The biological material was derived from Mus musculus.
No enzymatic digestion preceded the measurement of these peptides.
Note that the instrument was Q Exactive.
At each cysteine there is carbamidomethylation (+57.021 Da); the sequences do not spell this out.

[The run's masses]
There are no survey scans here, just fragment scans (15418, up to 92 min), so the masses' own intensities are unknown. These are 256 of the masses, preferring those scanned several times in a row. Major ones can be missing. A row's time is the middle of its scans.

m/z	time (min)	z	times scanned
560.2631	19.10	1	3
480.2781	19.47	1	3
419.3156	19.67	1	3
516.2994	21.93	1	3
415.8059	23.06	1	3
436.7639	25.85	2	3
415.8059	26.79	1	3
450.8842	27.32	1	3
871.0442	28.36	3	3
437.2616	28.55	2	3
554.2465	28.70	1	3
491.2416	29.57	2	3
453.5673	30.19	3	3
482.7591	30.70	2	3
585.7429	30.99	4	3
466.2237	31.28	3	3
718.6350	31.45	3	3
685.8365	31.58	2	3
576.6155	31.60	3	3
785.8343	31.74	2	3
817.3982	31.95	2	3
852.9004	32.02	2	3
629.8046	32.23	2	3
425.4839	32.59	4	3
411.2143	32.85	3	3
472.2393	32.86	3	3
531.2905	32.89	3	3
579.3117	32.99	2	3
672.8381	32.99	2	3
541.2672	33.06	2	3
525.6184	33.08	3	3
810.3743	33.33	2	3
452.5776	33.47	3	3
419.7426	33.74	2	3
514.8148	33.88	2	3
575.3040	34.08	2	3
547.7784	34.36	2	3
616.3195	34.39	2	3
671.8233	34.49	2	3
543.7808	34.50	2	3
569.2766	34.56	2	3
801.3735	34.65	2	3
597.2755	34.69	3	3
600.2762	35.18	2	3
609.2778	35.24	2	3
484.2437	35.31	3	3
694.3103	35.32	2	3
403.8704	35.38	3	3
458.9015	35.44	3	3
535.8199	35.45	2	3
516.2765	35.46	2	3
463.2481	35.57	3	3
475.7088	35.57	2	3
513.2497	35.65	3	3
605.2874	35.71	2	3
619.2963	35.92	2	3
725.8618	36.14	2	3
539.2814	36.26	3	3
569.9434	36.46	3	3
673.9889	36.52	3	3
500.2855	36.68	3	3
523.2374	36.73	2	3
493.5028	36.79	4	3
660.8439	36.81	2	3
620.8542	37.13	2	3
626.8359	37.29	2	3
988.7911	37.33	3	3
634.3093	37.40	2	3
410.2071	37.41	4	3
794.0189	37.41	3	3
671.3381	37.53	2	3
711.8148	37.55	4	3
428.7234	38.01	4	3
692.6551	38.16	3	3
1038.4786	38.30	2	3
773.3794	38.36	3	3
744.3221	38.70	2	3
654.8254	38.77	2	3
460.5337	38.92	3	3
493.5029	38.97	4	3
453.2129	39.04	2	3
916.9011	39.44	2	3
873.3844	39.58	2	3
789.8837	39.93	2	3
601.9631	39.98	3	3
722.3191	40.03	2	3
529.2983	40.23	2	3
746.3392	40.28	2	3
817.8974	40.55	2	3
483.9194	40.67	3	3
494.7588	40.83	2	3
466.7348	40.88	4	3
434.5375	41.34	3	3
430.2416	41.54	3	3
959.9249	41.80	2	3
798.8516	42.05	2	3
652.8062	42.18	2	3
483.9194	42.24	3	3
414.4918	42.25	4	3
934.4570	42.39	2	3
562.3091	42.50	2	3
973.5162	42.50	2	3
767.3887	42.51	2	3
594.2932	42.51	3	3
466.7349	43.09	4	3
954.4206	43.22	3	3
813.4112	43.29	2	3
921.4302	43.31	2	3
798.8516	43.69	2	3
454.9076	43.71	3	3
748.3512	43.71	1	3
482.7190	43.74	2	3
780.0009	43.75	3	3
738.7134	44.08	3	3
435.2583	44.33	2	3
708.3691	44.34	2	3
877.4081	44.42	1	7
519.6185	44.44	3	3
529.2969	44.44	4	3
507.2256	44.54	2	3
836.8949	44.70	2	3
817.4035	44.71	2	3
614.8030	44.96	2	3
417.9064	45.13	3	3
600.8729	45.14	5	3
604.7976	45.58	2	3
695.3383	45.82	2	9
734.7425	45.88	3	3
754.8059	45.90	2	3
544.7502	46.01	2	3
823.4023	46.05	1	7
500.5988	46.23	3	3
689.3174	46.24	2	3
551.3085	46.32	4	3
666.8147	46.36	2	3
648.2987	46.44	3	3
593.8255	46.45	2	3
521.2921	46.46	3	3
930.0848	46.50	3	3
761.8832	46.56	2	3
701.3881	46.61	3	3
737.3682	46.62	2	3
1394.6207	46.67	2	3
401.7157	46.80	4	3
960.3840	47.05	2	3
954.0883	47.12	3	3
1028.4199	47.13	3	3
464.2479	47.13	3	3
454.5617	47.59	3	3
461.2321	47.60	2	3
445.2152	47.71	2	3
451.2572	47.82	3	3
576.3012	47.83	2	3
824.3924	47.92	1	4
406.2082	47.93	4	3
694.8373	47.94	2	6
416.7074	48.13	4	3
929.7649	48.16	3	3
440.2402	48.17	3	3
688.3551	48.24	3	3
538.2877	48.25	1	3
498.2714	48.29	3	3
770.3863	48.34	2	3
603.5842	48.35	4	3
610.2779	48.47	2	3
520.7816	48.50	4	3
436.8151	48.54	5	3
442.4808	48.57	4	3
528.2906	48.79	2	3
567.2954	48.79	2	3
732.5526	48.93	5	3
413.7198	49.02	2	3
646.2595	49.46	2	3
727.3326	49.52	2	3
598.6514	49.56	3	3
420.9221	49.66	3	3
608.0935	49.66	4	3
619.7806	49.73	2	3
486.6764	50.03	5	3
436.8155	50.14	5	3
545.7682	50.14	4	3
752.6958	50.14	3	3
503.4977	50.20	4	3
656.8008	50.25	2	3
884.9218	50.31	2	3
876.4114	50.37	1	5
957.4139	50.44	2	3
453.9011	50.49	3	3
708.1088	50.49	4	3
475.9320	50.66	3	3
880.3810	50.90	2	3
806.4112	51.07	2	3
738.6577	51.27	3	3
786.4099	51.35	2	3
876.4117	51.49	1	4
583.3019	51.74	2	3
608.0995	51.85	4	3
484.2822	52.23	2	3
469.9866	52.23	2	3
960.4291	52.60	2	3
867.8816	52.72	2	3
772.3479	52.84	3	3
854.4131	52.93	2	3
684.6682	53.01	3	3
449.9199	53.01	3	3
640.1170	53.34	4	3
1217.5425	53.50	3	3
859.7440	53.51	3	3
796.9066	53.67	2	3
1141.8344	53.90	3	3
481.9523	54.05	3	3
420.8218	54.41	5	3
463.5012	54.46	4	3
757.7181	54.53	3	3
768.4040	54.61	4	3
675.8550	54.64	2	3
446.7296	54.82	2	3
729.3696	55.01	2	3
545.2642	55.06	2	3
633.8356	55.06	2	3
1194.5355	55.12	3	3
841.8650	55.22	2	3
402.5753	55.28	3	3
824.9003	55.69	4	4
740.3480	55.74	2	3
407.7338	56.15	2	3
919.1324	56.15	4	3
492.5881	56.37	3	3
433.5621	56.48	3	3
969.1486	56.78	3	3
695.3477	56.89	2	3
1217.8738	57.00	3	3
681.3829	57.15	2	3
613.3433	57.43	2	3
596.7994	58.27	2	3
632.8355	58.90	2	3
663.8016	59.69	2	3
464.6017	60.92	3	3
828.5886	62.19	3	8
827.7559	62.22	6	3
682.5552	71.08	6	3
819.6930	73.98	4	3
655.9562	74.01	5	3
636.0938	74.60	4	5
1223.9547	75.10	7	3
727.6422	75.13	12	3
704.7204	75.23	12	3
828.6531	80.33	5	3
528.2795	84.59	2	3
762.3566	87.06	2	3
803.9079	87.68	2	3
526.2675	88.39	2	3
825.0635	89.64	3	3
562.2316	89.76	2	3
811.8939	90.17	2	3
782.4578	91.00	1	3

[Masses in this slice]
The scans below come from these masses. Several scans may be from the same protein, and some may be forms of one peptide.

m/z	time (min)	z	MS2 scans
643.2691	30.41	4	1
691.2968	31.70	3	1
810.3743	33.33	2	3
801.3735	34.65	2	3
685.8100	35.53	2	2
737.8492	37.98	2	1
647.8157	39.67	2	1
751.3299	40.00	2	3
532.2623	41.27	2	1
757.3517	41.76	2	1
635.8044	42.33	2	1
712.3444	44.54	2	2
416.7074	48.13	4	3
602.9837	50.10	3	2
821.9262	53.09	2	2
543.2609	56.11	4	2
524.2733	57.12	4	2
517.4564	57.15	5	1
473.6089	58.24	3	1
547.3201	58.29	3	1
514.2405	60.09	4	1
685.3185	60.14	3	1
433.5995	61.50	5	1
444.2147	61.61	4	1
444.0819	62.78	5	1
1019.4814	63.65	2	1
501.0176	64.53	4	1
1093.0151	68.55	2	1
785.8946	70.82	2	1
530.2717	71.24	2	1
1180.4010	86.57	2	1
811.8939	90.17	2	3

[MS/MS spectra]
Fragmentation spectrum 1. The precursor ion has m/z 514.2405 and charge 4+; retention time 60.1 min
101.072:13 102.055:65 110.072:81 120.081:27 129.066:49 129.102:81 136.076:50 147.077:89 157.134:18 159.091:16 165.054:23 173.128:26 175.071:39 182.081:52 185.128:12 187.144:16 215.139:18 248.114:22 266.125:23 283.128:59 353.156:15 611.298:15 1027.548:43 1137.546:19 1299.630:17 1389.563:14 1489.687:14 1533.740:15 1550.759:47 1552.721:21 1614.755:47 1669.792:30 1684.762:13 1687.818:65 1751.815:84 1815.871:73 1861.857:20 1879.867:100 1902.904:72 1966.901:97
ID: SSGAHGEEGSARM[+15.9949]WKALTY, probability 0.85
From: Cytochrome c oxidase subunit 6A1, mitochondrial (Cox6a1, P43024)
Ions assigned:
101.072 13 internal GA-CO
102.055 65 imm(E)
110.072 81 imm(H)
120.081 27 none
129.066 49 internal GA
129.102 81 none
136.076 50 imm(Y)
147.077 89 a2
157.134 18 internal AL-CO
159.091 16 imm(W)
165.054 23 none
173.128 26 none
175.071 39 b2
182.081 52 y1
185.128 12 internal AL
187.144 16 internal LT-CO
215.139 18 internal LT
248.114 22 none
266.125 23 internal GAH
283.128 59 y2
353.156 15 internal SGAH
611.298 15 none
1027.548 43 none
1137.546 19 none
1299.630 17 none
1389.563 14 none
1489.687 14 none
1533.740 15 none
1550.759 47 y14-CH4SO
1552.721 21 none
1614.755 47 y14
1669.792 30 none
1684.762 13 none
1687.818 65 y15-CH4SO
1751.815 84 y15
1815.871 73 y17-CH4SO
1861.857 20 y17-H2O
1879.867 100 y17
1902.904 72 y18-CH4SO
1966.901 97 y18

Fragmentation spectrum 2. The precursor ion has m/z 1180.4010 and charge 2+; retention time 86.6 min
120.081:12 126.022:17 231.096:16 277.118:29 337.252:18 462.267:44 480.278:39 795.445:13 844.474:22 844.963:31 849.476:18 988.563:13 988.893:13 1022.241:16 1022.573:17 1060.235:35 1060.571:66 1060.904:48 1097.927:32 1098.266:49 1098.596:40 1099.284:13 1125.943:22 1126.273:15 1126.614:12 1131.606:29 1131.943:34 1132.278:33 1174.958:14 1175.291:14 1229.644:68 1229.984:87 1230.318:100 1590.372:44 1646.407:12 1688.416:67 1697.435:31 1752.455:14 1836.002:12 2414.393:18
ID: no confident match

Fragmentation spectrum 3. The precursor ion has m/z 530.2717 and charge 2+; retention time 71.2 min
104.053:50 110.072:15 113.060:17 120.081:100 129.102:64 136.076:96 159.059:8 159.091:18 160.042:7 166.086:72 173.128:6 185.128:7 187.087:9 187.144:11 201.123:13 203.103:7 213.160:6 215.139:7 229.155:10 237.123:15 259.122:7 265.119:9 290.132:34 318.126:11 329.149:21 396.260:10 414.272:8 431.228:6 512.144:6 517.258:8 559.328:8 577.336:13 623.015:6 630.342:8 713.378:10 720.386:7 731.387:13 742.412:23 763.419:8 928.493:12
ID: MWKALTYF, probability 0.99
From: Cytochrome c oxidase subunit 6A1, mitochondrial (Cox6a1, P43024)
Ions assigned:
104.053 50 imm(M)
110.072 15 none
113.060 17 none
120.081 100 imm(F)
129.102 64 none
136.076 96 imm(Y)
159.059 8 none
159.091 18 imm(W)
160.042 7 none
166.086 72 y1
173.128 6 none
185.128 7 internal AL
187.087 9 none
187.144 11 internal LT-CO
201.123 13 none
203.103 7 none
213.160 6 none
215.139 7 internal LT
229.155 10 none
237.123 15 internal TY-CO
259.122 7 none
265.119 9 internal TY
290.132 34 a2
318.126 11 b2
329.149 21 y2
396.260 10 none
414.272 8 internal KALT
431.228 6 none
512.144 6 none
517.258 8 b4
559.328 8 none
577.336 13 none
623.015 6 none
630.342 8 b5
713.378 10 b6-H2O
720.386 7 none
731.387 13 b6
742.412 23 y6
763.419 8 none
928.493 12 y7

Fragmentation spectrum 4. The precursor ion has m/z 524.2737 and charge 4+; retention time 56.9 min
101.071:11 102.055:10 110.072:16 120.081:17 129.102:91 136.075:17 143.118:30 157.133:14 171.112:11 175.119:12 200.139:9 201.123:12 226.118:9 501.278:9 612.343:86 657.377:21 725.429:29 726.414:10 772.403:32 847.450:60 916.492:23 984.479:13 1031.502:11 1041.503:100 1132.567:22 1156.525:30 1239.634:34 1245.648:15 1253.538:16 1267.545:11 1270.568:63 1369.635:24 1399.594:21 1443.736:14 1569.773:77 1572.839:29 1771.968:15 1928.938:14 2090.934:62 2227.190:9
ID: RVLQDLVNDGPDDRPAGTR, probability 0.99
From: PDZ and LIM domain protein 3 (Pdlim3, O70209)
Ions assigned:
101.071 11 imm(Q)
102.055 10 none
110.072 16 none
120.081 17 b2-NH3 2+
129.102 91 none
136.075 17 none
143.118 30 none
157.133 14 none
171.112 11 none
175.119 12 y1
200.139 9 none
201.123 12 none
226.118 9 internal PAG
501.278 9 y5
612.343 86 b5
657.377 21 y6
725.429 29 b6
726.414 10 none
772.403 32 y7
847.450 60 none
916.492 23 none
984.479 13 y9
1031.502 11 none
1041.503 100 y10
1132.567 22 none
1156.525 30 y11
1239.634 34 none
1245.648 15 none
1253.538 16 y12-NH3
1267.545 11 none
1270.568 63 y12
1369.635 24 y13
1399.594 21 none
1443.736 14 none
1569.773 77 none
1572.839 29 none
1771.968 15 none
1928.938 14 none
2090.934 62 none
2227.190 9 none

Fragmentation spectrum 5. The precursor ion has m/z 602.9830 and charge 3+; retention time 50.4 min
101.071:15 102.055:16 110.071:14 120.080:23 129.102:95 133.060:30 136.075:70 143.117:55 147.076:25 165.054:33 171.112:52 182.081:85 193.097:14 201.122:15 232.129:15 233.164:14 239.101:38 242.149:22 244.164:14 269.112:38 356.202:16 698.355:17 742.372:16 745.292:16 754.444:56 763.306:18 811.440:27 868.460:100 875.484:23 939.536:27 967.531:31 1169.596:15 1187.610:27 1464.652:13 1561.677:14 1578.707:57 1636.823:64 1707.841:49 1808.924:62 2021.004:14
ID: VAAANIDDKRQVVSASY, probability 0.90
From: PDZ and LIM domain protein 3 (Pdlim3, O70209)
Ions assigned:
101.071 15 imm(Q)
102.055 16 none
110.071 14 none
120.080 23 none
129.102 95 none
133.060 30 none
136.075 70 imm(Y)
143.117 55 a2
147.076 25 none
165.054 33 none
171.112 52 b2
182.081 85 y1
193.097 14 none
201.122 15 none
232.129 15 none
233.164 14 none
239.101 38 none
242.149 22 b3
244.164 14 none
269.112 38 y2
356.202 16 none
698.355 17 none
742.372 16 none
745.292 16 none
754.444 56 none
763.306 18 none
811.440 27 none
868.460 100 none
875.484 23 none
939.536 27 none
967.531 31 none
1169.596 15 none
1187.610 27 none
1464.652 13 none
1561.677 14 none
1578.707 57 none
1636.823 64 y15
1707.841 49 none
1808.924 62 none
2021.004 14 none

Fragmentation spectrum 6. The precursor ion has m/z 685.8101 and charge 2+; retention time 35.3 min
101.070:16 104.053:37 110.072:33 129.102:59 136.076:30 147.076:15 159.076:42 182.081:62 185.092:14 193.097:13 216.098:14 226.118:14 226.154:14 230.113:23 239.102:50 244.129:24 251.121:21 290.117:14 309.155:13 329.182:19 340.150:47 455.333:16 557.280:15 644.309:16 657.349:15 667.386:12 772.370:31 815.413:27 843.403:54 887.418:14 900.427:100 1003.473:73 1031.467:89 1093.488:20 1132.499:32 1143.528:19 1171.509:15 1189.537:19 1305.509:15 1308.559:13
ID: GTNRGASQAGMTGY, probability 0.99
From: Transgelin-2 (Tagln2, Q9WVA4)
Ions assigned:
101.070 16 imm(Q)
104.053 37 imm(M)
110.072 33 none
129.102 59 none
136.076 30 imm(Y)
147.076 15 none
159.076 42 b2
182.081 62 y1
185.092 14 none
193.097 13 none
216.098 14 internal TN
226.118 14 none
226.154 14 none
230.113 23 none
239.102 50 y2
244.129 24 none
251.121 21 none
290.117 14 internal GMT
309.155 13 none
329.182 19 none
340.150 47 y3
455.333 16 none
557.280 15 b6
644.309 16 b7
657.349 15 none
667.386 12 none
772.370 31 b8
815.413 27 a9
843.403 54 b9
887.418 14 none
900.427 100 b10
1003.473 73 a11
1031.467 89 b11
1093.488 20 none
1132.499 32 none
1143.528 19 none
1171.509 15 none
1189.537 19 b13
1305.509 15 none
1308.559 13 none

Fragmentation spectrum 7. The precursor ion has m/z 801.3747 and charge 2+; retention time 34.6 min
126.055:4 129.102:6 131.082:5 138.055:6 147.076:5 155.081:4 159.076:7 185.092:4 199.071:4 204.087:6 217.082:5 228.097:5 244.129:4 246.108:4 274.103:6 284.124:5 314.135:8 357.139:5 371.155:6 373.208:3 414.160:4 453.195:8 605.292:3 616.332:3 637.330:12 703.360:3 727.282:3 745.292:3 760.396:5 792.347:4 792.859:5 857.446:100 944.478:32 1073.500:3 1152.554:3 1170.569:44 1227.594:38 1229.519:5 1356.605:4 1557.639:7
ID: SASEGPESPGSSRPSVA, probability 0.99
From: PDZ and LIM domain protein 5 (Pdlim5, Q8CI51)
Ions assigned:
126.055 4 none
129.102 6 none
131.082 5 a2
138.055 6 none
147.076 5 none
155.081 4 internal GP
159.076 7 b2
185.092 4 internal SP
199.071 4 internal SE-H2O
204.087 6 none
217.082 5 internal SE
228.097 5 b3-H2O
244.129 4 none
246.108 4 b3
274.103 6 internal SEG
284.124 5 internal EGP
314.135 8 internal PES
357.139 5 b4-H2O
371.155 6 internal SEGP
373.208 3 y4
414.160 4 b5-H2O
453.195 8 none
605.292 3 y13-H2O 2+
616.332 3 y6
637.330 12 none
703.360 3 y7
727.282 3 b8-H2O
745.292 3 b8
760.396 5 y8
792.347 4 none
792.859 5 precursor-NH3 2+
857.446 100 y9
944.478 32 y10
1073.500 3 none
1152.554 3 y12-H2O
1170.569 44 y12
1227.594 38 y13
1229.519 5 b13
1356.605 4 none
1557.639 7 none

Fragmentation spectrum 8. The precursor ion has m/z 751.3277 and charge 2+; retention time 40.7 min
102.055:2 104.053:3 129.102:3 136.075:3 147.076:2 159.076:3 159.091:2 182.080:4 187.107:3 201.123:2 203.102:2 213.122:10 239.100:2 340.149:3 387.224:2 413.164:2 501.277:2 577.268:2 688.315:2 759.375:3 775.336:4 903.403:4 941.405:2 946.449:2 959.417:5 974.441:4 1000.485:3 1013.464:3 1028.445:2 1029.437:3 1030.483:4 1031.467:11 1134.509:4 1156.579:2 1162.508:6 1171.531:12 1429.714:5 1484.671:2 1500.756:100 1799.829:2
Compared with scan 6, the neutral mass is about 131.04 Da heavier. Recurring here: that scan's y1, y2 and y3. Moved by the same mass: scan 6's b6 to 688.315 (b7 here), b7 to 775.336 (b8 here), b8 to 903.403 (b9 here), b9 to 974.441 (b10 here), b10 to 1031.467 (b11 here).
ID: MGTNRGASQAGMTGY, probability 0.99
From: Transgelin-2 (Tagln2, Q9WVA4)
Ions assigned:
102.055 2 none
104.053 3 imm(M)
129.102 3 none
136.075 3 imm(Y)
147.076 2 none
159.076 3 none
159.091 2 none
182.080 4 y1
187.107 3 none
201.123 2 none
203.102 2 none
213.122 10 none
239.100 2 y2
340.149 3 y3
387.224 2 none
413.164 2 none
501.277 2 none
577.268 2 none
688.315 2 b7
759.375 3 none
775.336 4 b8
903.403 4 b9
941.405 2 none
946.449 2 a10
959.417 5 none
974.441 4 b10
1000.485 3 none
1013.464 3 b11-H2O
1028.445 2 none
1029.437 3 none
1030.483 4 none
1031.467 11 b11
1134.509 4 a12
1156.579 2 none
1162.508 6 b12
1171.531 12 none
1429.714 5 none
1484.671 2 none
1500.756 100 none
1799.829 2 none

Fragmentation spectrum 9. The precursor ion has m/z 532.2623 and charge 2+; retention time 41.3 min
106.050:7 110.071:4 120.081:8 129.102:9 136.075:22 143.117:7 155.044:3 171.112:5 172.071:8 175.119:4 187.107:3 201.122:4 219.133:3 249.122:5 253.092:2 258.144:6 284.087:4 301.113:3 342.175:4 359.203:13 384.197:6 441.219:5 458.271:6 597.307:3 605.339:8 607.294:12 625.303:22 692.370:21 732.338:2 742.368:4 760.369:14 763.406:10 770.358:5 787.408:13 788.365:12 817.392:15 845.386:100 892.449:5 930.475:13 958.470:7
ID: [+42.0106]-ANRGPSYGLS, probability 0.99
From: Transgelin-2 (Tagln2, Q9WVA4) (or a close relative)
Ions assigned:
106.050 7 y1
110.071 4 none
120.081 8 none
129.102 9 none
136.075 22 imm(Y)
143.117 7 internal GL-CO
155.044 3 none
171.112 5 internal GL
172.071 8 none
175.119 4 none
187.107 3 none
201.122 4 y2-H2O
219.133 3 y2
249.122 5 none
253.092 2 none
258.144 6 y3-H2O
284.087 4 none
301.113 3 none
342.175 4 none
359.203 13 none
384.197 6 b3
441.219 5 b4
458.271 6 none
597.307 3 a6
605.339 8 none
607.294 12 b6-H2O
625.303 22 b6
692.370 21 none
732.338 2 none
742.368 4 none
760.369 14 a7
763.406 10 none
770.358 5 b7-H2O
787.408 13 none
788.365 12 b7
817.392 15 a8
845.386 100 b8
892.449 5 none
930.475 13 a9
958.470 7 b9
Further peaks fit a co-eluting peptide: GNEASFVPSR/2 at m/z 532.26, with b2 172.071, y1 175.119, b3 301.113, y3 359.203, y4 458.271, y5 605.339, y6 692.370, y7 763.406, y8 892.449

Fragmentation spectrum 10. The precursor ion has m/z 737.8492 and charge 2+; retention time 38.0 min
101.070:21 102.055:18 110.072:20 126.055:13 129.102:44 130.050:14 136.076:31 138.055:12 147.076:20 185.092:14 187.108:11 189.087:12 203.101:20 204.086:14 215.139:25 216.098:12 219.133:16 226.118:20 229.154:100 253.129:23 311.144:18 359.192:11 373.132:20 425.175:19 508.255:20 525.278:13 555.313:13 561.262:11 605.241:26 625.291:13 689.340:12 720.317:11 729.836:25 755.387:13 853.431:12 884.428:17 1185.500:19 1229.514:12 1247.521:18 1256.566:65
ID: KTEPVAEEGEDAVT, probability 0.90
From: Tumor protein D52 (Tpd52, Q62393)
Ions assigned:
101.070 21 none
102.055 18 y1-H2O
110.072 20 none
126.055 13 none
129.102 44 none
130.050 14 none
136.076 31 none
138.055 12 none
147.076 20 none
185.092 14 none
187.108 11 none
189.087 12 none
203.101 20 none
204.086 14 none
215.139 25 none
216.098 12 none
219.133 16 y2
226.118 20 none
229.154 100 none
253.129 23 none
311.144 18 none
359.192 11 b3
373.132 20 none
425.175 19 none
508.255 20 none
525.278 13 none
555.313 13 b5
561.262 11 none
605.241 26 none
625.291 13 none
689.340 12 none
720.317 11 y7
729.836 25 none
755.387 13 b7
853.431 12 none
884.428 17 b8
1185.500 19 none
1229.514 12 none
1247.521 18 none
1256.566 65 b12

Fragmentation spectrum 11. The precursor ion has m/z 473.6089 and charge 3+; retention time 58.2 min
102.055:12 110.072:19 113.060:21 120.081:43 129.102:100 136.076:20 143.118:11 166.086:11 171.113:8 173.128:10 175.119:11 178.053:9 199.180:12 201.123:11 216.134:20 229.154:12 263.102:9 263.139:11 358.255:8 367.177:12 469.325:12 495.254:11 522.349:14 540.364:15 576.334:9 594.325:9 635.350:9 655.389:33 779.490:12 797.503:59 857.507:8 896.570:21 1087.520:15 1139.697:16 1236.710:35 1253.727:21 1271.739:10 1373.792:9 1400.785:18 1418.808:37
ID: RLAKADGIVSKNF, probability 0.99
From: Small ribosomal subunit protein eS21 (Rps21, Q9CQR2)
Ions assigned:
102.055 12 none
110.072 19 none
113.060 21 none
120.081 43 imm(F)
129.102 100 none
136.076 20 none
143.118 11 none
166.086 11 y1
171.113 8 none
173.128 10 none
175.119 11 none
178.053 9 none
199.180 12 none
201.123 11 none
216.134 20 none
229.154 12 none
263.102 9 y2-NH3
263.139 11 none
358.255 8 none
367.177 12 none
469.325 12 b4
495.254 11 y4
522.349 14 b5-H2O
540.364 15 b5
576.334 9 none
594.325 9 y5
635.350 9 none
655.389 33 b6
779.490 12 none
797.503 59 none
857.507 8 none
896.570 21 none
1087.520 15 none
1139.697 16 b11
1236.710 35 b12-NH3
1253.727 21 b12
1271.739 10 none
1373.792 9 none
1400.785 18 none
1418.808 37 precursor

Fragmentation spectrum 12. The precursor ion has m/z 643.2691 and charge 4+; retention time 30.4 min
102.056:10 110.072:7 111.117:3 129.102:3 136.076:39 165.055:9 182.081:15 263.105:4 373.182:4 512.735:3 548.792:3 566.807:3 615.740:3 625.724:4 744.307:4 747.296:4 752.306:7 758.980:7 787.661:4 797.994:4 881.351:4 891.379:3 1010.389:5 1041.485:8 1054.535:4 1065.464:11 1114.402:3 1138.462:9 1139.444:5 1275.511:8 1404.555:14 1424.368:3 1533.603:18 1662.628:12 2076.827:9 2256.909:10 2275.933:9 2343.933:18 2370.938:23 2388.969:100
ID: SERYSEEEQHEEEEERPTNY, probability 0.99
From: Adenomatous polyposis coli protein (Apc, Q61315)
Ions assigned:
102.056 10 imm(E)
110.072 7 imm(H)
111.117 3 none
129.102 3 none
136.076 39 imm(Y)
165.055 9 none
182.081 15 y1
263.105 4 none
373.182 4 b3
512.735 3 none
548.792 3 none
566.807 3 none
615.740 3 none
625.724 4 none
744.307 4 none
747.296 4 none
752.306 7 b6
758.980 7 b18 3+
787.661 4 none
797.994 4 none
881.351 4 b7
891.379 3 y7-NH3
1010.389 5 b8
1041.485 8 none
1054.535 4 none
1065.464 11 none
1114.402 3 none
1138.462 9 b9
1139.444 5 none
1275.511 8 b10
1404.555 14 b11
1424.368 3 none
1533.603 18 b12
1662.628 12 b13
2076.827 9 b16
2256.909 10 b18-H2O
2275.933 9 none
2343.933 18 none
2370.938 23 b19-H2O
2388.969 100 b19

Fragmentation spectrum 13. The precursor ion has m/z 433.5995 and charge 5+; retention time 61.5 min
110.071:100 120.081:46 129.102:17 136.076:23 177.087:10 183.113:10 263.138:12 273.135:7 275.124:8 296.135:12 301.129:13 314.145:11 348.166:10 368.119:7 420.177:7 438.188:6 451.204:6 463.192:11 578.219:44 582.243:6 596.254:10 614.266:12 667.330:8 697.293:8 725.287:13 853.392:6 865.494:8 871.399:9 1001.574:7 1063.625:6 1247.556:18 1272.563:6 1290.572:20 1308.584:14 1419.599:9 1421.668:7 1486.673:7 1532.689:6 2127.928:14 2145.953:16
ID: EVHDDFLHYHSGIYHHTG, probability 0.90
From: Dipeptidyl peptidase 1 (Ctsc, P97821)
Ions assigned:
110.071 100 imm(H)
120.081 46 imm(F)
129.102 17 none
136.076 23 imm(Y)
177.087 10 y2
183.113 10 none
263.138 12 none
273.135 7 internal HY-CO
275.124 8 internal HH
296.135 12 y3-H2O
301.129 13 internal HY
314.145 11 y3
348.166 10 b3-H2O
368.119 7 internal HDD
420.177 7 none
438.188 6 internal HYH
451.204 6 y4
463.192 11 b4-H2O
578.219 44 b5-H2O
582.243 6 none
596.254 10 y5-H2O
614.266 12 y5
667.330 8 none
697.293 8 none
725.287 13 b6-H2O
853.392 6 y8-H2O
865.494 8 none
871.399 9 y8
1001.574 7 none
1063.625 6 none
1247.556 18 none
1272.563 6 none
1290.572 20 y11-H2O
1308.584 14 y11
1419.599 9 b12-H2O
1421.668 7 y12
1486.673 7 none
1532.689 6 b13-H2O
2127.928 14 none
2145.953 16 none

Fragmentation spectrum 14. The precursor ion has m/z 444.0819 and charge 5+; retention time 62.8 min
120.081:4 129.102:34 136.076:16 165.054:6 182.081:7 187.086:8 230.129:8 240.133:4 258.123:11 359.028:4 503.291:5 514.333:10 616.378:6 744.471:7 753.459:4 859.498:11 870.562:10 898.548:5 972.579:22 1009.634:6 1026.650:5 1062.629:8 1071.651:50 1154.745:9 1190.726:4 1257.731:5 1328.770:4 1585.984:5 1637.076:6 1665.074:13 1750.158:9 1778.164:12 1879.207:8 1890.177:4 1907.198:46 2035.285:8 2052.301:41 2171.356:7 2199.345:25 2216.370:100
ID: GRVRTKTVKKAARVIIEKY, probability 0.90
From: Small ribosomal subunit protein eS17 (Rps17, P63276)
Ions assigned:
120.081 4 none
129.102 34 none
136.076 16 imm(Y)
165.054 6 none
182.081 7 y1
187.086 8 none
230.129 8 none
240.133 4 none
258.123 11 none
359.028 4 none
503.291 5 none
514.333 10 none
616.378 6 none
744.471 7 none
753.459 4 none
859.498 11 none
870.562 10 a8
898.548 5 b8
972.579 22 none
1009.634 6 b9-NH3
1026.650 5 b9
1062.629 8 y9
1071.651 50 none
1154.745 9 b10
1190.726 4 y10
1257.731 5 none
1328.770 4 none
1585.984 5 none
1637.076 6 a15
1665.074 13 b15
1750.158 9 a16
1778.164 12 b16
1879.207 8 a17
1890.177 4 b17-NH3
1907.198 46 b17
2035.285 8 b18
2052.301 41 none
2171.356 7 none
2199.345 25 none
2216.370 100 precursor

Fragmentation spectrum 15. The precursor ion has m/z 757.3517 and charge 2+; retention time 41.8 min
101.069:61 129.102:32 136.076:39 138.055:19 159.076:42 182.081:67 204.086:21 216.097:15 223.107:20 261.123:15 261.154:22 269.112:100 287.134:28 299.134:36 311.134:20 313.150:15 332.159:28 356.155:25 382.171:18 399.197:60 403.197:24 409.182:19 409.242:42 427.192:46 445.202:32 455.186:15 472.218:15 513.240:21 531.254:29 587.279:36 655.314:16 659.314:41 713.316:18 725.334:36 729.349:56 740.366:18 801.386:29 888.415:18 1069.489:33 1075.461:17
ID: SAQSAPYAAQQAASY, probability 0.90
From: RNA-binding protein 14 (Rbm14, Q8C2Q3)
Ions assigned:
101.069 61 imm(Q)
129.102 32 none
136.076 39 imm(Y)
138.055 19 none
159.076 42 b2
182.081 67 y1
204.086 21 none
216.097 15 none
223.107 20 none
261.123 15 none
261.154 22 none
269.112 100 y2
287.134 28 b3
299.134 36 none
311.134 20 none
313.150 15 none
332.159 28 internal APY
356.155 25 b4-H2O
382.171 18 none
399.197 60 internal AAQQ
403.197 24 internal APYA
409.182 19 none
409.242 42 none
427.192 46 b5-H2O
445.202 32 b5
455.186 15 none
472.218 15 none
513.240 21 none
531.254 29 internal PYAAQ
587.279 36 none
655.314 16 none
659.314 41 internal PYAAQQ
713.316 18 none
725.334 36 none
729.349 56 none
740.366 18 none
801.386 29 none
888.415 18 none
1069.489 33 y10
1075.461 17 none

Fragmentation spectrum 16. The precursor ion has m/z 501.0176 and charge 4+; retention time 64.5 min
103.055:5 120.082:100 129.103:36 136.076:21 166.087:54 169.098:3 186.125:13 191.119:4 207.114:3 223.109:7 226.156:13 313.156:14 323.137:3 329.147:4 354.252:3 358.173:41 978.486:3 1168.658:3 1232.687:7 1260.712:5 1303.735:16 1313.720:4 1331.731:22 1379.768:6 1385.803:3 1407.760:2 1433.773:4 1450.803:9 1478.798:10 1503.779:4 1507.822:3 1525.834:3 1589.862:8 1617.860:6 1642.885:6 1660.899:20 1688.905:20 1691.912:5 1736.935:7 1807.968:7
ID: GKGDPKKPRGKMSSYAFF, probability 0.90
From: High mobility group protein B1 (Hmgb1, P63158)
Ions assigned:
103.055 5 none
120.082 100 imm(F)
129.103 36 none
136.076 21 imm(Y)
166.087 54 y1
169.098 3 b2-NH3
186.125 13 b2
191.119 4 none
207.114 3 none
223.109 7 none
226.156 13 internal PK
313.156 14 y2
323.137 3 none
329.147 4 none
354.252 3 internal PKK
358.173 41 b4
978.486 3 none
1168.658 3 none
1232.687 7 none
1260.712 5 none
1303.735 16 none
1313.720 4 none
1331.731 22 none
1379.768 6 none
1385.803 3 none
1407.760 2 none
1433.773 4 none
1450.803 9 none
1478.798 10 none
1503.779 4 none
1507.822 3 none
1525.834 3 none
1589.862 8 a15
1617.860 6 b15
1642.885 6 none
1660.899 20 a16
1688.905 20 b16
1691.912 5 none
1736.935 7 none
1807.968 7 none

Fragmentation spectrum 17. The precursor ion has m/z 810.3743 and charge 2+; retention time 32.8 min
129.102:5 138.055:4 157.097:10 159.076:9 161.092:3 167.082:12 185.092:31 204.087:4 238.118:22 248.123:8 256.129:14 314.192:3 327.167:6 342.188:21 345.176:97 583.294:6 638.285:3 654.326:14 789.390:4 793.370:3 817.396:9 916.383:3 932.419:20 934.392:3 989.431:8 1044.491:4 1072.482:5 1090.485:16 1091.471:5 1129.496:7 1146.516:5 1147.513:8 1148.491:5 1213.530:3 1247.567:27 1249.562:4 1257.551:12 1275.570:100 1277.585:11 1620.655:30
ID: RGQPGSAYDGTGQPSAA, probability 0.99
From: RNA-binding protein 14 (Rbm14, Q8C2Q3)
Ions assigned:
129.102 5 none
138.055 4 none
157.097 10 internal PS-CO
159.076 9 internal SA
161.092 3 y2
167.082 12 internal PS-H2O
185.092 31 internal PS
204.087 4 none
238.118 22 internal PSA-H2O
248.123 8 y3
256.129 14 internal PSA
314.192 3 a3
327.167 6 y4-H2O
342.188 21 b3
345.176 97 y4
583.294 6 b6
638.285 3 b13 2+
654.326 14 b7
789.390 4 none
793.370 3 none
817.396 9 b8
916.383 3 none
932.419 20 b9
934.392 3 none
989.431 8 none
1044.491 4 none
1072.482 5 b11-H2O
1090.485 16 b11
1091.471 5 none
1129.496 7 b12-H2O
1146.516 5 none
1147.513 8 b12
1148.491 5 none
1213.530 3 none
1247.567 27 a13
1249.562 4 none
1257.551 12 b13-H2O
1275.570 100 b13
1277.585 11 none
1620.655 30 none

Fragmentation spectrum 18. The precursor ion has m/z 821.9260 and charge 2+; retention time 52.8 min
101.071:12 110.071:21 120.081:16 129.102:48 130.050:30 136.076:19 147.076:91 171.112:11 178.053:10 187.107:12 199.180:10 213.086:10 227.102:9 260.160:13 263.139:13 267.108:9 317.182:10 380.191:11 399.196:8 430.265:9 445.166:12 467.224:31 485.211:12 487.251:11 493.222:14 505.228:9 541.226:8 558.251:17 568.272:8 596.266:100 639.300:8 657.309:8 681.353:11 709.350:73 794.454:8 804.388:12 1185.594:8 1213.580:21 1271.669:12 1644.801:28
ID: SDNQLQEGKNVIGLQ, probability 0.90
From: Transgelin-2 (Tagln2, Q9WVA4)
Ions assigned:
101.071 12 imm(Q)
110.071 21 none
120.081 16 none
129.102 48 none
130.050 30 y1-NH3
136.076 19 none
147.076 91 y1
171.112 11 none
178.053 10 none
187.107 12 none
199.180 10 none
213.086 10 none
227.102 9 none
260.160 13 y2
263.139 13 none
267.108 9 none
317.182 10 y3
380.191 11 none
399.196 8 none
430.265 9 y4
445.166 12 b4
467.224 31 none
485.211 12 none
487.251 11 none
493.222 14 none
505.228 9 none
541.226 8 b5-NH3
558.251 17 b5
568.272 8 none
596.266 100 none
639.300 8 none
657.309 8 none
681.353 11 none
709.350 73 none
794.454 8 none
804.388 12 none
1185.594 8 none
1213.580 21 b11
1271.669 12 none
1644.801 28 none

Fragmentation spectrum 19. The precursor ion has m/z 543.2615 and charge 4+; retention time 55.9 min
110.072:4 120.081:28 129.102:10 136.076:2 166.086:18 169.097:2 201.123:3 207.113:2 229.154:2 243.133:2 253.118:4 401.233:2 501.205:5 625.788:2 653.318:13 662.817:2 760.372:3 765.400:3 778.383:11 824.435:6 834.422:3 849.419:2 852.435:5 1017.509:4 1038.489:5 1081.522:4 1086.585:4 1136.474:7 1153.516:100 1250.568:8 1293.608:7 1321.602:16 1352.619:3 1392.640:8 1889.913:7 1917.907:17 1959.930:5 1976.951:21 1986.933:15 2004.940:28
ID: RMLHDNRDDPAAPRQSGSF, probability 0.99
From: PDZ and LIM domain protein 3 (Pdlim3, O70209)
Ions assigned:
110.072 4 imm(H)
120.081 28 imm(F)
129.102 10 none
136.076 2 none
166.086 18 y1
169.097 2 internal PA
201.123 3 none
207.113 2 none
229.154 2 none
243.133 2 none
253.118 4 y2
401.233 2 b3
501.205 5 internal DNRD
625.788 2 b10 2+
653.318 13 b5
662.817 2 none
760.372 3 y7-H2O
765.400 3 none
778.383 11 y7
824.435 6 none
834.422 3 none
849.419 2 y8
852.435 5 none
1017.509 4 y10
1038.489 5 b8
1081.522 4 none
1086.585 4 none
1136.474 7 none
1153.516 100 b9
1250.568 8 b10
1293.608 7 a11
1321.602 16 b11
1352.619 3 none
1392.640 8 b12
1889.913 7 a17
1917.907 17 b17
1959.930 5 none
1976.951 21 a18
1986.933 15 b18-H2O
2004.940 28 b18

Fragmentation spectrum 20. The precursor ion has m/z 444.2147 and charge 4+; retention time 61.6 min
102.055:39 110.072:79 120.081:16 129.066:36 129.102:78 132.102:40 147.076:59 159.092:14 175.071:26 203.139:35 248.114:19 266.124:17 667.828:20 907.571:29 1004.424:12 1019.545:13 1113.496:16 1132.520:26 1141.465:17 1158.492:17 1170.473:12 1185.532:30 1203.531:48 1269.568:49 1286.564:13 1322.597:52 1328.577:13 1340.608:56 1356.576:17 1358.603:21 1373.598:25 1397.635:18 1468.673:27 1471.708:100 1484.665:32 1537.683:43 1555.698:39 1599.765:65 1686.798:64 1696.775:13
Against scan 1, the neutral mass is about 280.10 Da lighter. Shared peaks include scan 1's b2. Shifted by that mass: that scan's y15 to 1471.708 (y13 here), y17 to 1599.765 (y15 here), y18 to 1686.798 (y16 here).
ID: SSGAHGEEGSARMWKAL, probability 0.90
From: Cytochrome c oxidase subunit 6A1, mitochondrial (Cox6a1, P43024)
Ions assigned:
102.055 39 imm(E)
110.072 79 imm(H)
120.081 16 none
129.066 36 none
129.102 78 none
132.102 40 y1
147.076 59 a2
159.092 14 imm(W)
175.071 26 b2
203.139 35 y2
248.114 19 none
266.124 17 internal GAH
667.828 20 y12 2+
907.571 29 none
1004.424 12 none
1019.545 13 y9
1113.496 16 none
1132.520 26 none
1141.465 17 none
1158.492 17 none
1170.473 12 none
1185.532 30 none
1203.531 48 none
1269.568 49 none
1286.564 13 none
1322.597 52 none
1328.577 13 none
1340.608 56 none
1356.576 17 none
1358.603 21 none
1373.598 25 none
1397.635 18 none
1468.673 27 none
1471.708 100 y13
1484.665 32 none
1537.683 43 none
1555.698 39 none
1599.765 65 y15
1686.798 64 y16
1696.775 13 none

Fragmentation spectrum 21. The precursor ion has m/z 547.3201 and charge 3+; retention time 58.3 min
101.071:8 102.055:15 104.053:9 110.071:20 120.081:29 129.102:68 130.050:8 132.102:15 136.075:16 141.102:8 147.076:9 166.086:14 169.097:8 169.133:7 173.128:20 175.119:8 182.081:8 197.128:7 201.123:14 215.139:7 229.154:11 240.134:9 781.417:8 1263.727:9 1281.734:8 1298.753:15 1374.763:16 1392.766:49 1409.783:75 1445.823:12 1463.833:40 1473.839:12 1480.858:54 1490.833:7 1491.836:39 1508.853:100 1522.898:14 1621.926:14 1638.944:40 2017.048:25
ID: APRKGKEKKEEQVI, probability 0.90
From: Small ribosomal subunit protein uS11 (Rps14, P62264)
Ions assigned:
101.071 8 imm(Q)
102.055 15 imm(E)
104.053 9 none
110.071 20 none
120.081 29 none
129.102 68 none
130.050 8 none
132.102 15 y1
136.075 16 none
141.102 8 a2
147.076 9 none
166.086 14 none
169.097 8 b2
169.133 7 none
173.128 20 none
175.119 8 none
182.081 8 none
197.128 7 none
201.123 14 none
215.139 7 none
229.154 11 none
240.134 9 none
781.417 8 none
1263.727 9 b11-H2O
1281.734 8 b11
1298.753 15 none
1374.763 16 none
1392.766 49 b12-NH3
1409.783 75 b12
1445.823 12 none
1463.833 40 none
1473.839 12 none
1480.858 54 a13
1490.833 7 b13-H2O
1491.836 39 b13-NH3
1508.853 100 b13
1522.898 14 none
1621.926 14 none
1638.944 40 none
2017.048 25 none

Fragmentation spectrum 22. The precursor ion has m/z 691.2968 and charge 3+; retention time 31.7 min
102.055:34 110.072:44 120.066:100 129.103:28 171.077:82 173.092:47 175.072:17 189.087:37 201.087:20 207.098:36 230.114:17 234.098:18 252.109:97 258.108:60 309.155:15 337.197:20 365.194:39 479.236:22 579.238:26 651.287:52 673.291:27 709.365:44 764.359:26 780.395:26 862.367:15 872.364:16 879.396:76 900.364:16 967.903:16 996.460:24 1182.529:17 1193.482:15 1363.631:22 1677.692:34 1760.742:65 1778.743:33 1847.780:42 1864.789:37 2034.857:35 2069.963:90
ID: GGHLNGDLDPDDREEGTSST, probability 0.99
From: Methionine aminopeptidase 2 (Metap2, O08663)
Ions assigned:
102.055 34 y1-H2O
110.072 44 imm(H)
120.066 100 y1
129.103 28 none
171.077 82 none
173.092 47 none
175.072 17 internal SS
189.087 37 y2-H2O
201.087 20 none
207.098 36 y2
230.114 17 none
234.098 18 b3-H2O
252.109 97 b3
258.108 60 none
309.155 15 none
337.197 20 a4
365.194 39 b4
479.236 22 b5
579.238 26 none
651.287 52 b7
673.291 27 b13-NH3 2+
709.365 44 none
764.359 26 b8
780.395 26 none
862.367 15 b9-NH3
872.364 16 none
879.396 76 b9
900.364 16 none
967.903 16 b19-H2O 2+
996.460 24 none
1182.529 17 none
1193.482 15 y11
1363.631 22 none
1677.692 34 b16
1760.742 65 b17-H2O
1778.743 33 b17
1847.780 42 b18-H2O
1864.789 37 none
2034.857 35 none
2069.963 90 none

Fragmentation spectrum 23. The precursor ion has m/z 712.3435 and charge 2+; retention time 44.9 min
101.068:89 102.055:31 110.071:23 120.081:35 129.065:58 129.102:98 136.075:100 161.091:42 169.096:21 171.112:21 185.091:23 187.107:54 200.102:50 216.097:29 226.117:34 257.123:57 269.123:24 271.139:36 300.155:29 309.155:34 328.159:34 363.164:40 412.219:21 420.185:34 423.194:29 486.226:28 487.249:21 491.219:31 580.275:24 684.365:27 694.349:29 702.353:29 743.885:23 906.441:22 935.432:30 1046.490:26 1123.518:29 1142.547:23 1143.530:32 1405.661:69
ID: GAQSAASSLAYGAQAA, probability 0.90
From: RNA-binding protein 14 (Rbm14, Q8C2Q3)
Ions assigned:
101.068 89 none
102.055 31 none
110.071 23 none
120.081 35 none
129.065 58 b2
129.102 98 none
136.075 100 imm(Y)
161.091 42 y2
169.096 21 none
171.112 21 none
185.091 23 none
187.107 54 none
200.102 50 none
216.097 29 none
226.117 34 none
257.123 57 b3
269.123 24 none
271.139 36 y3-H2O
300.155 29 none
309.155 34 none
328.159 34 internal GAQA
363.164 40 internal AYGA
412.219 21 none
420.185 34 internal YGAQ
423.194 29 none
486.226 28 b6
487.249 21 none
491.219 31 none
580.275 24 y6
684.365 27 none
694.349 29 none
702.353 29 none
743.885 23 none
906.441 22 none
935.432 30 none
1046.490 26 b12-H2O
1123.518 29 none
1142.547 23 none
1143.530 32 none
1405.661 69 none

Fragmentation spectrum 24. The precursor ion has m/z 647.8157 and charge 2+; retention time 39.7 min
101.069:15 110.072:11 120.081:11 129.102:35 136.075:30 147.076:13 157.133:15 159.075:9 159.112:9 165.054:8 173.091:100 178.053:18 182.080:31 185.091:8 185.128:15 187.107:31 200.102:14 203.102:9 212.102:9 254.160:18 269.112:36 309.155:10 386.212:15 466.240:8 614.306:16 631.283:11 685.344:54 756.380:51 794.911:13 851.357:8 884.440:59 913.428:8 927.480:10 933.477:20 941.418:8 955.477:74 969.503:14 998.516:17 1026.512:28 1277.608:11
ID: RTQPMAAQAASY, probability 0.99
From: RNA-binding protein 14 (Rbm14, Q8C2Q3)
Ions assigned:
101.069 15 imm(Q)
110.072 11 none
120.081 11 none
129.102 35 none
136.075 30 imm(Y)
147.076 13 none
157.133 15 none
159.075 9 internal AS
159.112 9 none
165.054 8 none
173.091 100 none
178.053 18 none
182.080 31 y1
185.091 8 none
185.128 15 none
187.107 31 none
200.102 14 internal AQ
203.102 9 none
212.102 9 none
254.160 18 none
269.112 36 y2
309.155 10 none
386.212 15 b3
466.240 8 b4-NH3
614.306 16 b5
631.283 11 none
685.344 54 b6
756.380 51 b7
794.911 13 none
851.357 8 none
884.440 59 b8
913.428 8 none
927.480 10 a9
933.477 20 none
941.418 8 none
955.477 74 b9
969.503 14 none
998.516 17 a10
1026.512 28 b10
1277.608 11 none

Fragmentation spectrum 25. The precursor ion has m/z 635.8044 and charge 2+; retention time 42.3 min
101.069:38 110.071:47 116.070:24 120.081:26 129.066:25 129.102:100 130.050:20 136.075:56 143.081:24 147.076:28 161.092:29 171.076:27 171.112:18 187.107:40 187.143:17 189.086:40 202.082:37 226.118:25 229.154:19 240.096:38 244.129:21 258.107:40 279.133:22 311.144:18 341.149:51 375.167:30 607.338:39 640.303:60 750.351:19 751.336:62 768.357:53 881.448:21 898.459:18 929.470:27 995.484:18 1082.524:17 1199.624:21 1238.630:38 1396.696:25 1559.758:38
ID: STSNIQDALHGQ, probability 0.99
From: PDZ and LIM domain protein 3 (Pdlim3, O70209)
Ions assigned:
101.069 38 imm(Q)
110.071 47 imm(H)
116.070 24 none
120.081 26 none
129.066 25 y1-H2O
129.102 100 none
130.050 20 y1-NH3
136.075 56 none
143.081 24 none
147.076 28 y1
161.092 29 a2
171.076 27 b2-H2O
171.112 18 none
187.107 40 none
187.143 17 none
189.086 40 b2
202.082 37 none
226.118 25 none
229.154 19 none
240.096 38 none
244.129 21 none
258.107 40 b3-H2O
279.133 22 none
311.144 18 none
341.149 51 none
375.167 30 none
607.338 39 none
640.303 60 y6
750.351 19 y7-H2O
751.336 62 y7-NH3
768.357 53 y7
881.448 21 y8
898.459 18 none
929.470 27 none
995.484 18 y9
1082.524 17 y10
1199.624 21 none
1238.630 38 none
1396.696 25 none
1559.758 38 none

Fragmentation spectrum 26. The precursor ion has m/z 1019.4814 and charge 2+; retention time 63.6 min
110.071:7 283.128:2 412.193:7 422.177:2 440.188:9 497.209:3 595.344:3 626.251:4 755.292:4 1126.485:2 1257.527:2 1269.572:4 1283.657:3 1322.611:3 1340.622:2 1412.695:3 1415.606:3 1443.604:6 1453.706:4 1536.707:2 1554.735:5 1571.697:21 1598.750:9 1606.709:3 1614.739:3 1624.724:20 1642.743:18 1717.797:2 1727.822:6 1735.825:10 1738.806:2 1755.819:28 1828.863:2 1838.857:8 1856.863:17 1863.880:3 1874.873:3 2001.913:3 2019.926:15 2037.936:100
Against scan 1, the neutral mass is about 15.98 Da lighter. The peaks in common include that scan's y2. Moved by the same mass: that scan's y14 to 1598.750, y15 to 1735.825, y17 to 1863.880.
ID: SSGAHGEEGSARMWKALTY, probability 0.99
From: Cytochrome c oxidase subunit 6A1, mitochondrial (Cox6a1, P43024)
Ions assigned:
110.071 7 imm(H)
283.128 2 y2
412.193 7 a5
422.177 2 b5-H2O
440.188 9 b5
497.209 3 b6
595.344 3 y5
626.251 4 b7
755.292 4 b8
1126.485 2 b12
1257.527 2 b13
1269.572 4 none
1283.657 3 y11
1322.611 3 none
1340.622 2 none
1412.695 3 y12
1415.606 3 a14
1443.604 6 b14
1453.706 4 none
1536.707 2 none
1554.735 5 none
1571.697 21 b15
1598.750 9 y14
1606.709 3 none
1614.739 3 a16
1624.724 20 b16-H2O
1642.743 18 b16
1717.797 2 y15-H2O
1727.822 6 a17
1735.825 10 y15
1738.806 2 b17-NH3
1755.819 28 b17
1828.863 2 a18
1838.857 8 b18-H2O
1856.863 17 b18
1863.880 3 y17
1874.873 3 none
2001.913 3 none
2019.926 15 none
2037.936 100 precursor

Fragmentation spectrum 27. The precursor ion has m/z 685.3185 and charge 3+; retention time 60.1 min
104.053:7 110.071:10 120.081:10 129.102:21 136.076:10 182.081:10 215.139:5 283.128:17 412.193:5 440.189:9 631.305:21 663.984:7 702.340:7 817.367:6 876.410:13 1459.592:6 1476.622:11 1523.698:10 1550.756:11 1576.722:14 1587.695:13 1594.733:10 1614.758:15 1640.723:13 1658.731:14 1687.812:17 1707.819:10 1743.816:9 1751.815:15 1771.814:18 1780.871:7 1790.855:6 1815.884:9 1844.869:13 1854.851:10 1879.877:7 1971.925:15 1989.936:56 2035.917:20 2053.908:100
The same neutral mass as scan 1, in a different charge state and at about the same time. The peaks in common include scan 1's y1, y2, y14, y15 and y17.
ID: SSGAHGEEGSARM[+15.9949]WKALTY, probability 0.85
From: Cytochrome c oxidase subunit 6A1, mitochondrial (Cox6a1, P43024)
Ions assigned:
104.053 7 imm(M)
110.071 10 imm(H)
120.081 10 none
129.102 21 none
136.076 10 imm(Y)
182.081 10 y1
215.139 5 none
283.128 17 y2
412.193 5 a5
440.189 9 b5
631.305 21 none
663.984 7 precursor-CH4SO 3+
702.340 7 none
817.367 6 none
876.410 13 y15 2+
1459.592 6 b14
1476.622 11 none
1523.698 10 b15-CH4SO
1550.756 11 y14-CH4SO
1576.722 14 none
1587.695 13 b15
1594.733 10 b16-CH4SO
1614.758 15 y14
1640.723 13 b16-H2O
1658.731 14 b16
1687.812 17 y15-CH4SO
1707.819 10 b17-CH4SO
1743.816 9 a17
1751.815 15 y15
1771.814 18 b17
1780.871 7 none
1790.855 6 none
1815.884 9 y17-CH4SO
1844.869 13 none
1854.851 10 b18-H2O
1879.877 7 y17
1971.925 15 none
1989.936 56 none
2035.917 20 none
2053.908 100 none

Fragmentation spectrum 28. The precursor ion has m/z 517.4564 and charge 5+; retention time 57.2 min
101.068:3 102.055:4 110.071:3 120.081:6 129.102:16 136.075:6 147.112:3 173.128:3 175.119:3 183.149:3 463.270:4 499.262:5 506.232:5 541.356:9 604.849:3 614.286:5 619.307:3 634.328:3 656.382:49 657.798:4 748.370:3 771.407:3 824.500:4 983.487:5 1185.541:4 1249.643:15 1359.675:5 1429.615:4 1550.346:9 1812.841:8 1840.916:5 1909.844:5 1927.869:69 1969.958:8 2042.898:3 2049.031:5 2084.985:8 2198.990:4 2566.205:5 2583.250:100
ID: RLGGDDEERESSLRPDDDRIPR, probability 0.90
From: Eukaryotic translation initiation factor 3 subunit A (Eif3a, P23116)
Ions assigned:
101.068 3 none
102.055 4 imm(E)
110.071 3 none
120.081 6 none
129.102 16 none
136.075 6 none
147.112 3 none
173.128 3 none
175.119 3 y1
183.149 3 none
463.270 4 none
499.262 5 b5
506.232 5 b9-NH3 2+
541.356 9 y4
604.849 3 none
614.286 5 b6
619.307 3 none
634.328 3 none
656.382 49 y5
657.798 4 none
748.370 3 none
771.407 3 y6
824.500 4 none
983.487 5 y8
1185.541 4 none
1249.643 15 none
1359.675 5 none
1429.615 4 none
1550.346 9 none
1812.841 8 b16
1840.916 5 y15
1909.844 5 b17-H2O
1927.869 69 b17
1969.958 8 y16
2042.898 3 b18
2049.031 5 none
2084.985 8 y17
2198.990 4 b19
2566.205 5 none
2583.250 100 precursor

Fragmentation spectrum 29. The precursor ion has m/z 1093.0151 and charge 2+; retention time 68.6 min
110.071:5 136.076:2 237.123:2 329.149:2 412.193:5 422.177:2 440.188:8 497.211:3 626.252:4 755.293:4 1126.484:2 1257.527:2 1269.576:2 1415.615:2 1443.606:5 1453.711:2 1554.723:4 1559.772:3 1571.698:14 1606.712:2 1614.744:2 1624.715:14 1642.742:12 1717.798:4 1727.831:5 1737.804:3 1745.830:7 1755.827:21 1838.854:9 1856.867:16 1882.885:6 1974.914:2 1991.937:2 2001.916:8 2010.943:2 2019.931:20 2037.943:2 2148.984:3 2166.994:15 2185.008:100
Compared with scan 26, this peptide measures about 147.07 Da heavier. Shared peaks include that scan's b8, b12, b13, b14, b15, b16, b17 and b18. Shifted by that mass: scan 26's y12 to 1559.772 (y13 here), y14 to 1745.830 (y15 here), y15 to 1882.885 (y16 here), y17 to 2010.943 (y18 here).
ID: SSGAHGEEGSARMWKALTYF, probability 0.99
From: Cytochrome c oxidase subunit 6A1, mitochondrial (Cox6a1, P43024)
Ions assigned:
110.071 5 imm(H)
136.076 2 imm(Y)
237.123 2 none
329.149 2 y2
412.193 5 a5
422.177 2 b5-H2O
440.188 8 b5
497.211 3 b6
626.252 4 b7
755.293 4 b8
1126.484 2 b12
1257.527 2 b13
1269.576 2 none
1415.615 2 a14
1443.606 5 b14
1453.711 2 none
1554.723 4 none
1559.772 3 y13
1571.698 14 b15
1606.712 2 none
1614.744 2 a16
1624.715 14 b16-H2O
1642.742 12 b16
1717.798 4 none
1727.831 5 y15-H2O
1737.804 3 b17-H2O
1745.830 7 y15
1755.827 21 b17
1838.854 9 b18-H2O
1856.867 16 b18
1882.885 6 y16
1974.914 2 none
1991.937 2 a19
2001.916 8 b19-H2O
2010.943 2 y18
2019.931 20 b19
2037.943 2 none
2148.984 3 none
2166.994 15 none
2185.008 100 precursor

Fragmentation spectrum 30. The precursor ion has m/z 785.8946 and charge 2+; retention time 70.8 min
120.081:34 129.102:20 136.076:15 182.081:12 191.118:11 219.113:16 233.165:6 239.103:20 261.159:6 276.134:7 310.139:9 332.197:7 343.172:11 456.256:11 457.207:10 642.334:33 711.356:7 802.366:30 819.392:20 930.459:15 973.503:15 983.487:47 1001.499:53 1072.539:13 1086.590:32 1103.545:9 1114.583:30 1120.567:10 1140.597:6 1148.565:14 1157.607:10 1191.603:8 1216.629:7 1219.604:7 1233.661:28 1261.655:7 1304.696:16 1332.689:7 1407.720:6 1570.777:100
ID: [+42.0106]-SGRLWCKAIFAGY, probability 0.99
From: Large ribosomal subunit protein eL33 (Rpl35a, O55142)
Ions assigned:
120.081 34 imm(F)
129.102 20 none
136.076 15 imm(Y)
182.081 12 y1
191.118 11 internal FA-CO
219.113 16 internal FA
233.165 6 internal IF-CO
239.103 20 y2
261.159 6 internal IF
276.134 7 internal FAG
310.139 9 y3
332.197 7 internal AIF
343.172 11 b3
456.256 11 b4
457.207 10 y4
642.334 33 b5
711.356 7 none
802.366 30 b6
819.392 20 none
930.459 15 b7
973.503 15 a8
983.487 47 b8-H2O
1001.499 53 b8
1072.539 13 none
1086.590 32 a9
1103.545 9 none
1114.583 30 b9
1120.567 10 none
1140.597 6 none
1148.565 14 none
1157.607 10 none
1191.603 8 none
1216.629 7 none
1219.604 7 none
1233.661 28 a10
1261.655 7 b10
1304.696 16 a11
1332.689 7 b11
1407.720 6 none
1570.777 100 precursor

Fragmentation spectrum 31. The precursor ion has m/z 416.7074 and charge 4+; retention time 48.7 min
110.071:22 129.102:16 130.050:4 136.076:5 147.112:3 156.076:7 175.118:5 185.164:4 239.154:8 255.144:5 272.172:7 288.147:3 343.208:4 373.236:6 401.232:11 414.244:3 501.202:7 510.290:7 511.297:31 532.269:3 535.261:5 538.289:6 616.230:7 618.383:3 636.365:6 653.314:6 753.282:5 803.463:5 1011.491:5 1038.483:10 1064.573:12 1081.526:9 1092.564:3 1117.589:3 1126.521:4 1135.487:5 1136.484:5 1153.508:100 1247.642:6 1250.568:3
Compared with scan 19, this peptide measures about 506.22 Da lighter. The peaks in common include scan 19's b3, b5, b8, b9 and b10. Moved by the same mass: that scan's y7 to 272.172 (y2 here), y8 to 343.208 (y3 here), y10 to 511.297 (y5 here).
ID: RMLHDNRDDPAAPR, probability 0.99
From: PDZ and LIM domain protein 3 (Pdlim3, O70209)
Ions assigned:
110.071 22 imm(H)
129.102 16 none
130.050 4 none
136.076 5 none
147.112 3 none
156.076 7 none
175.118 5 y1
185.164 4 none
239.154 8 none
255.144 5 y2-NH3
272.172 7 y2
288.147 3 b2
343.208 4 y3
373.236 6 a3
401.232 11 b3
414.244 3 y4
501.202 7 internal DNRD
510.290 7 none
511.297 31 y5
532.269 3 none
535.261 5 none
538.289 6 b4
616.230 7 none
618.383 3 none
636.365 6 none
653.314 6 b5
753.282 5 none
803.463 5 none
1011.491 5 y9
1038.483 10 b8
1064.573 12 none
1081.526 9 none
1092.564 3 none
1117.589 3 none
1126.521 4 y10
1135.487 5 none
1136.484 5 b9-NH3
1153.508 100 b9
1247.642 6 none
1250.568 3 b10

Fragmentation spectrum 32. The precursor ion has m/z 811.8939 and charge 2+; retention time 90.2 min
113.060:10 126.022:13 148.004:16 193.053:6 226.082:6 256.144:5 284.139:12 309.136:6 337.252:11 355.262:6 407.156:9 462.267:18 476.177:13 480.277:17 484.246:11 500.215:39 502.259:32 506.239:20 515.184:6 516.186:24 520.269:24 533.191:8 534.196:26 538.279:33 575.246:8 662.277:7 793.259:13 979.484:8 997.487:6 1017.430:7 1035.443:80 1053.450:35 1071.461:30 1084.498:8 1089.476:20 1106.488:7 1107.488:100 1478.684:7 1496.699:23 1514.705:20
ID: [+42.0106]-SNYSVSLVGPAPWGF, probability 0.60
From: PDZ and LIM domain protein 5 (Pdlim5, Q8CI51), if the peptide is right
Ions assigned:
113.060 10 none
126.022 13 none
148.004 16 none
193.053 6 none
226.082 6 b2-H2O
256.144 5 none
284.139 12 none
309.136 6 none
337.252 11 none
355.262 6 none
407.156 9 b3
462.267 18 none
476.177 13 b4-H2O
480.277 17 none
484.246 11 none
500.215 39 none
502.259 32 none
506.239 20 y4
515.184 6 none
516.186 24 none
520.269 24 none
533.191 8 none
534.196 26 none
538.279 33 none
575.246 8 b5-H2O
662.277 7 b6-H2O
793.259 13 none
979.484 8 none
997.487 6 none
1017.430 7 none
1035.443 80 none
1053.450 35 none
1071.461 30 none
1084.498 8 none
1089.476 20 none
1106.488 7 none
1107.488 100 none
1478.684 7 none
1496.699 23 none
1514.705 20 none

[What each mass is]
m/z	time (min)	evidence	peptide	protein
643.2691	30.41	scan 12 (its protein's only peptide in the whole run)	SERYSEEEQHEEEEERPTNY	Apc (rests on one peptide)
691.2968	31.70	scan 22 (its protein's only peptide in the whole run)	GGHLNGDLDPDDREEGTSST	Metap2 (rests on one peptide)
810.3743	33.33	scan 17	RGQPGSAYDGTGQPSAA	Rbm14
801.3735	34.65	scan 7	SASEGPESPGSSRPSVA	Pdlim5
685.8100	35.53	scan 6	GTNRGASQAGMTGY	Tagln2
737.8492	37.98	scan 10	KTEPVAEEGEDAVT	Tpd52
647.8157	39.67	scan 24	RTQPMAAQAASY	Rbm14
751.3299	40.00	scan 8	MGTNRGASQAGMTGY	Tagln2
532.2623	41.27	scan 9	[+42.0106]-ANRGPSYGLS	Tagln2 (or a close relative)
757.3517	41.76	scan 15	SAQSAPYAAQQAASY	Rbm14
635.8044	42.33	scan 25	STSNIQDALHGQ	Pdlim3
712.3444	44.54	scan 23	GAQSAASSLAYGAQAA	Rbm14
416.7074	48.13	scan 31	RMLHDNRDDPAAPR	Pdlim3
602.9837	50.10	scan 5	VAAANIDDKRQVVSASY	Pdlim3
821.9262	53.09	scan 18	SDNQLQEGKNVIGLQ	Tagln2
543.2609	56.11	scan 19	RMLHDNRDDPAAPRQSGSF	Pdlim3
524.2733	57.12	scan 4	RVLQDLVNDGPDDRPAGTR	Pdlim3
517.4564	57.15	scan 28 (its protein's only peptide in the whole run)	RLGGDDEERESSLRPDDDRIPR	Eif3a (rests on one peptide)
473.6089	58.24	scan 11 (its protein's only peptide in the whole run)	RLAKADGIVSKNF	Rps21 (rests on one peptide)
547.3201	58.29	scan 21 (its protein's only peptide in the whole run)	APRKGKEKKEEQVI	Rps14 (rests on one peptide)
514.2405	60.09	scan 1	SSGAHGEEGSARM[+15.9949]WKALTY	Cox6a1
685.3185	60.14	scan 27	SSGAHGEEGSARM[+15.9949]WKALTY	Cox6a1
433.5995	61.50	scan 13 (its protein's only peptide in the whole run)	EVHDDFLHYHSGIYHHTG	Ctsc (rests on one peptide)
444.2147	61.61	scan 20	SSGAHGEEGSARMWKAL	Cox6a1
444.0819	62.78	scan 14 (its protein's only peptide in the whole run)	GRVRTKTVKKAARVIIEKY	Rps17 (rests on one peptide)
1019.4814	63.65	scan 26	SSGAHGEEGSARMWKALTY	Cox6a1
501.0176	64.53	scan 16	GKGDPKKPRGKMSSYAFF	Hmgb1
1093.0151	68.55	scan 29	SSGAHGEEGSARMWKALTYF	Cox6a1
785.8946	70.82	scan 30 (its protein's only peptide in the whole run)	[+42.0106]-SGRLWCKAIFAGY	Rpl35a (rests on one peptide)
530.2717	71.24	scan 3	MWKALTYF	Cox6a1
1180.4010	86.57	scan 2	no label	-
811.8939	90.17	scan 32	[+42.0106]-SNYSVSLVGPAPWGF (uncertain)	Pdlim5, if the peptide is right

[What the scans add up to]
- Scans 1, 3, 20, 26, 27 and 29: 4 peptides of Cytochrome c oxidase subunit 6A1, mitochondrial (Cox6a1, P43024). These scans cover residues 27-46 of its 111 residues.
- Scans 4, 5, 19, 25 and 31: 5 peptides of PDZ and LIM domain protein 3 (Pdlim3, O70209). These scans cover residues 127-143, 151-162 and 187-224 of its 316 residues.
- Scans 6, 8, 9 and 18: 4 peptides of Transgelin-2 (Tagln2, Q9WVA4). These scans cover residues 2-11 and 163-192 of its 199 residues. 1 of the peptides could also come from a close relative.
- Scans 15, 17, 23 and 24: 4 peptides of RNA-binding protein 14 (Rbm14, Q8C2Q3). These scans cover residues 262-273, 385-400, 411-425 and 541-557 of its 669 residues.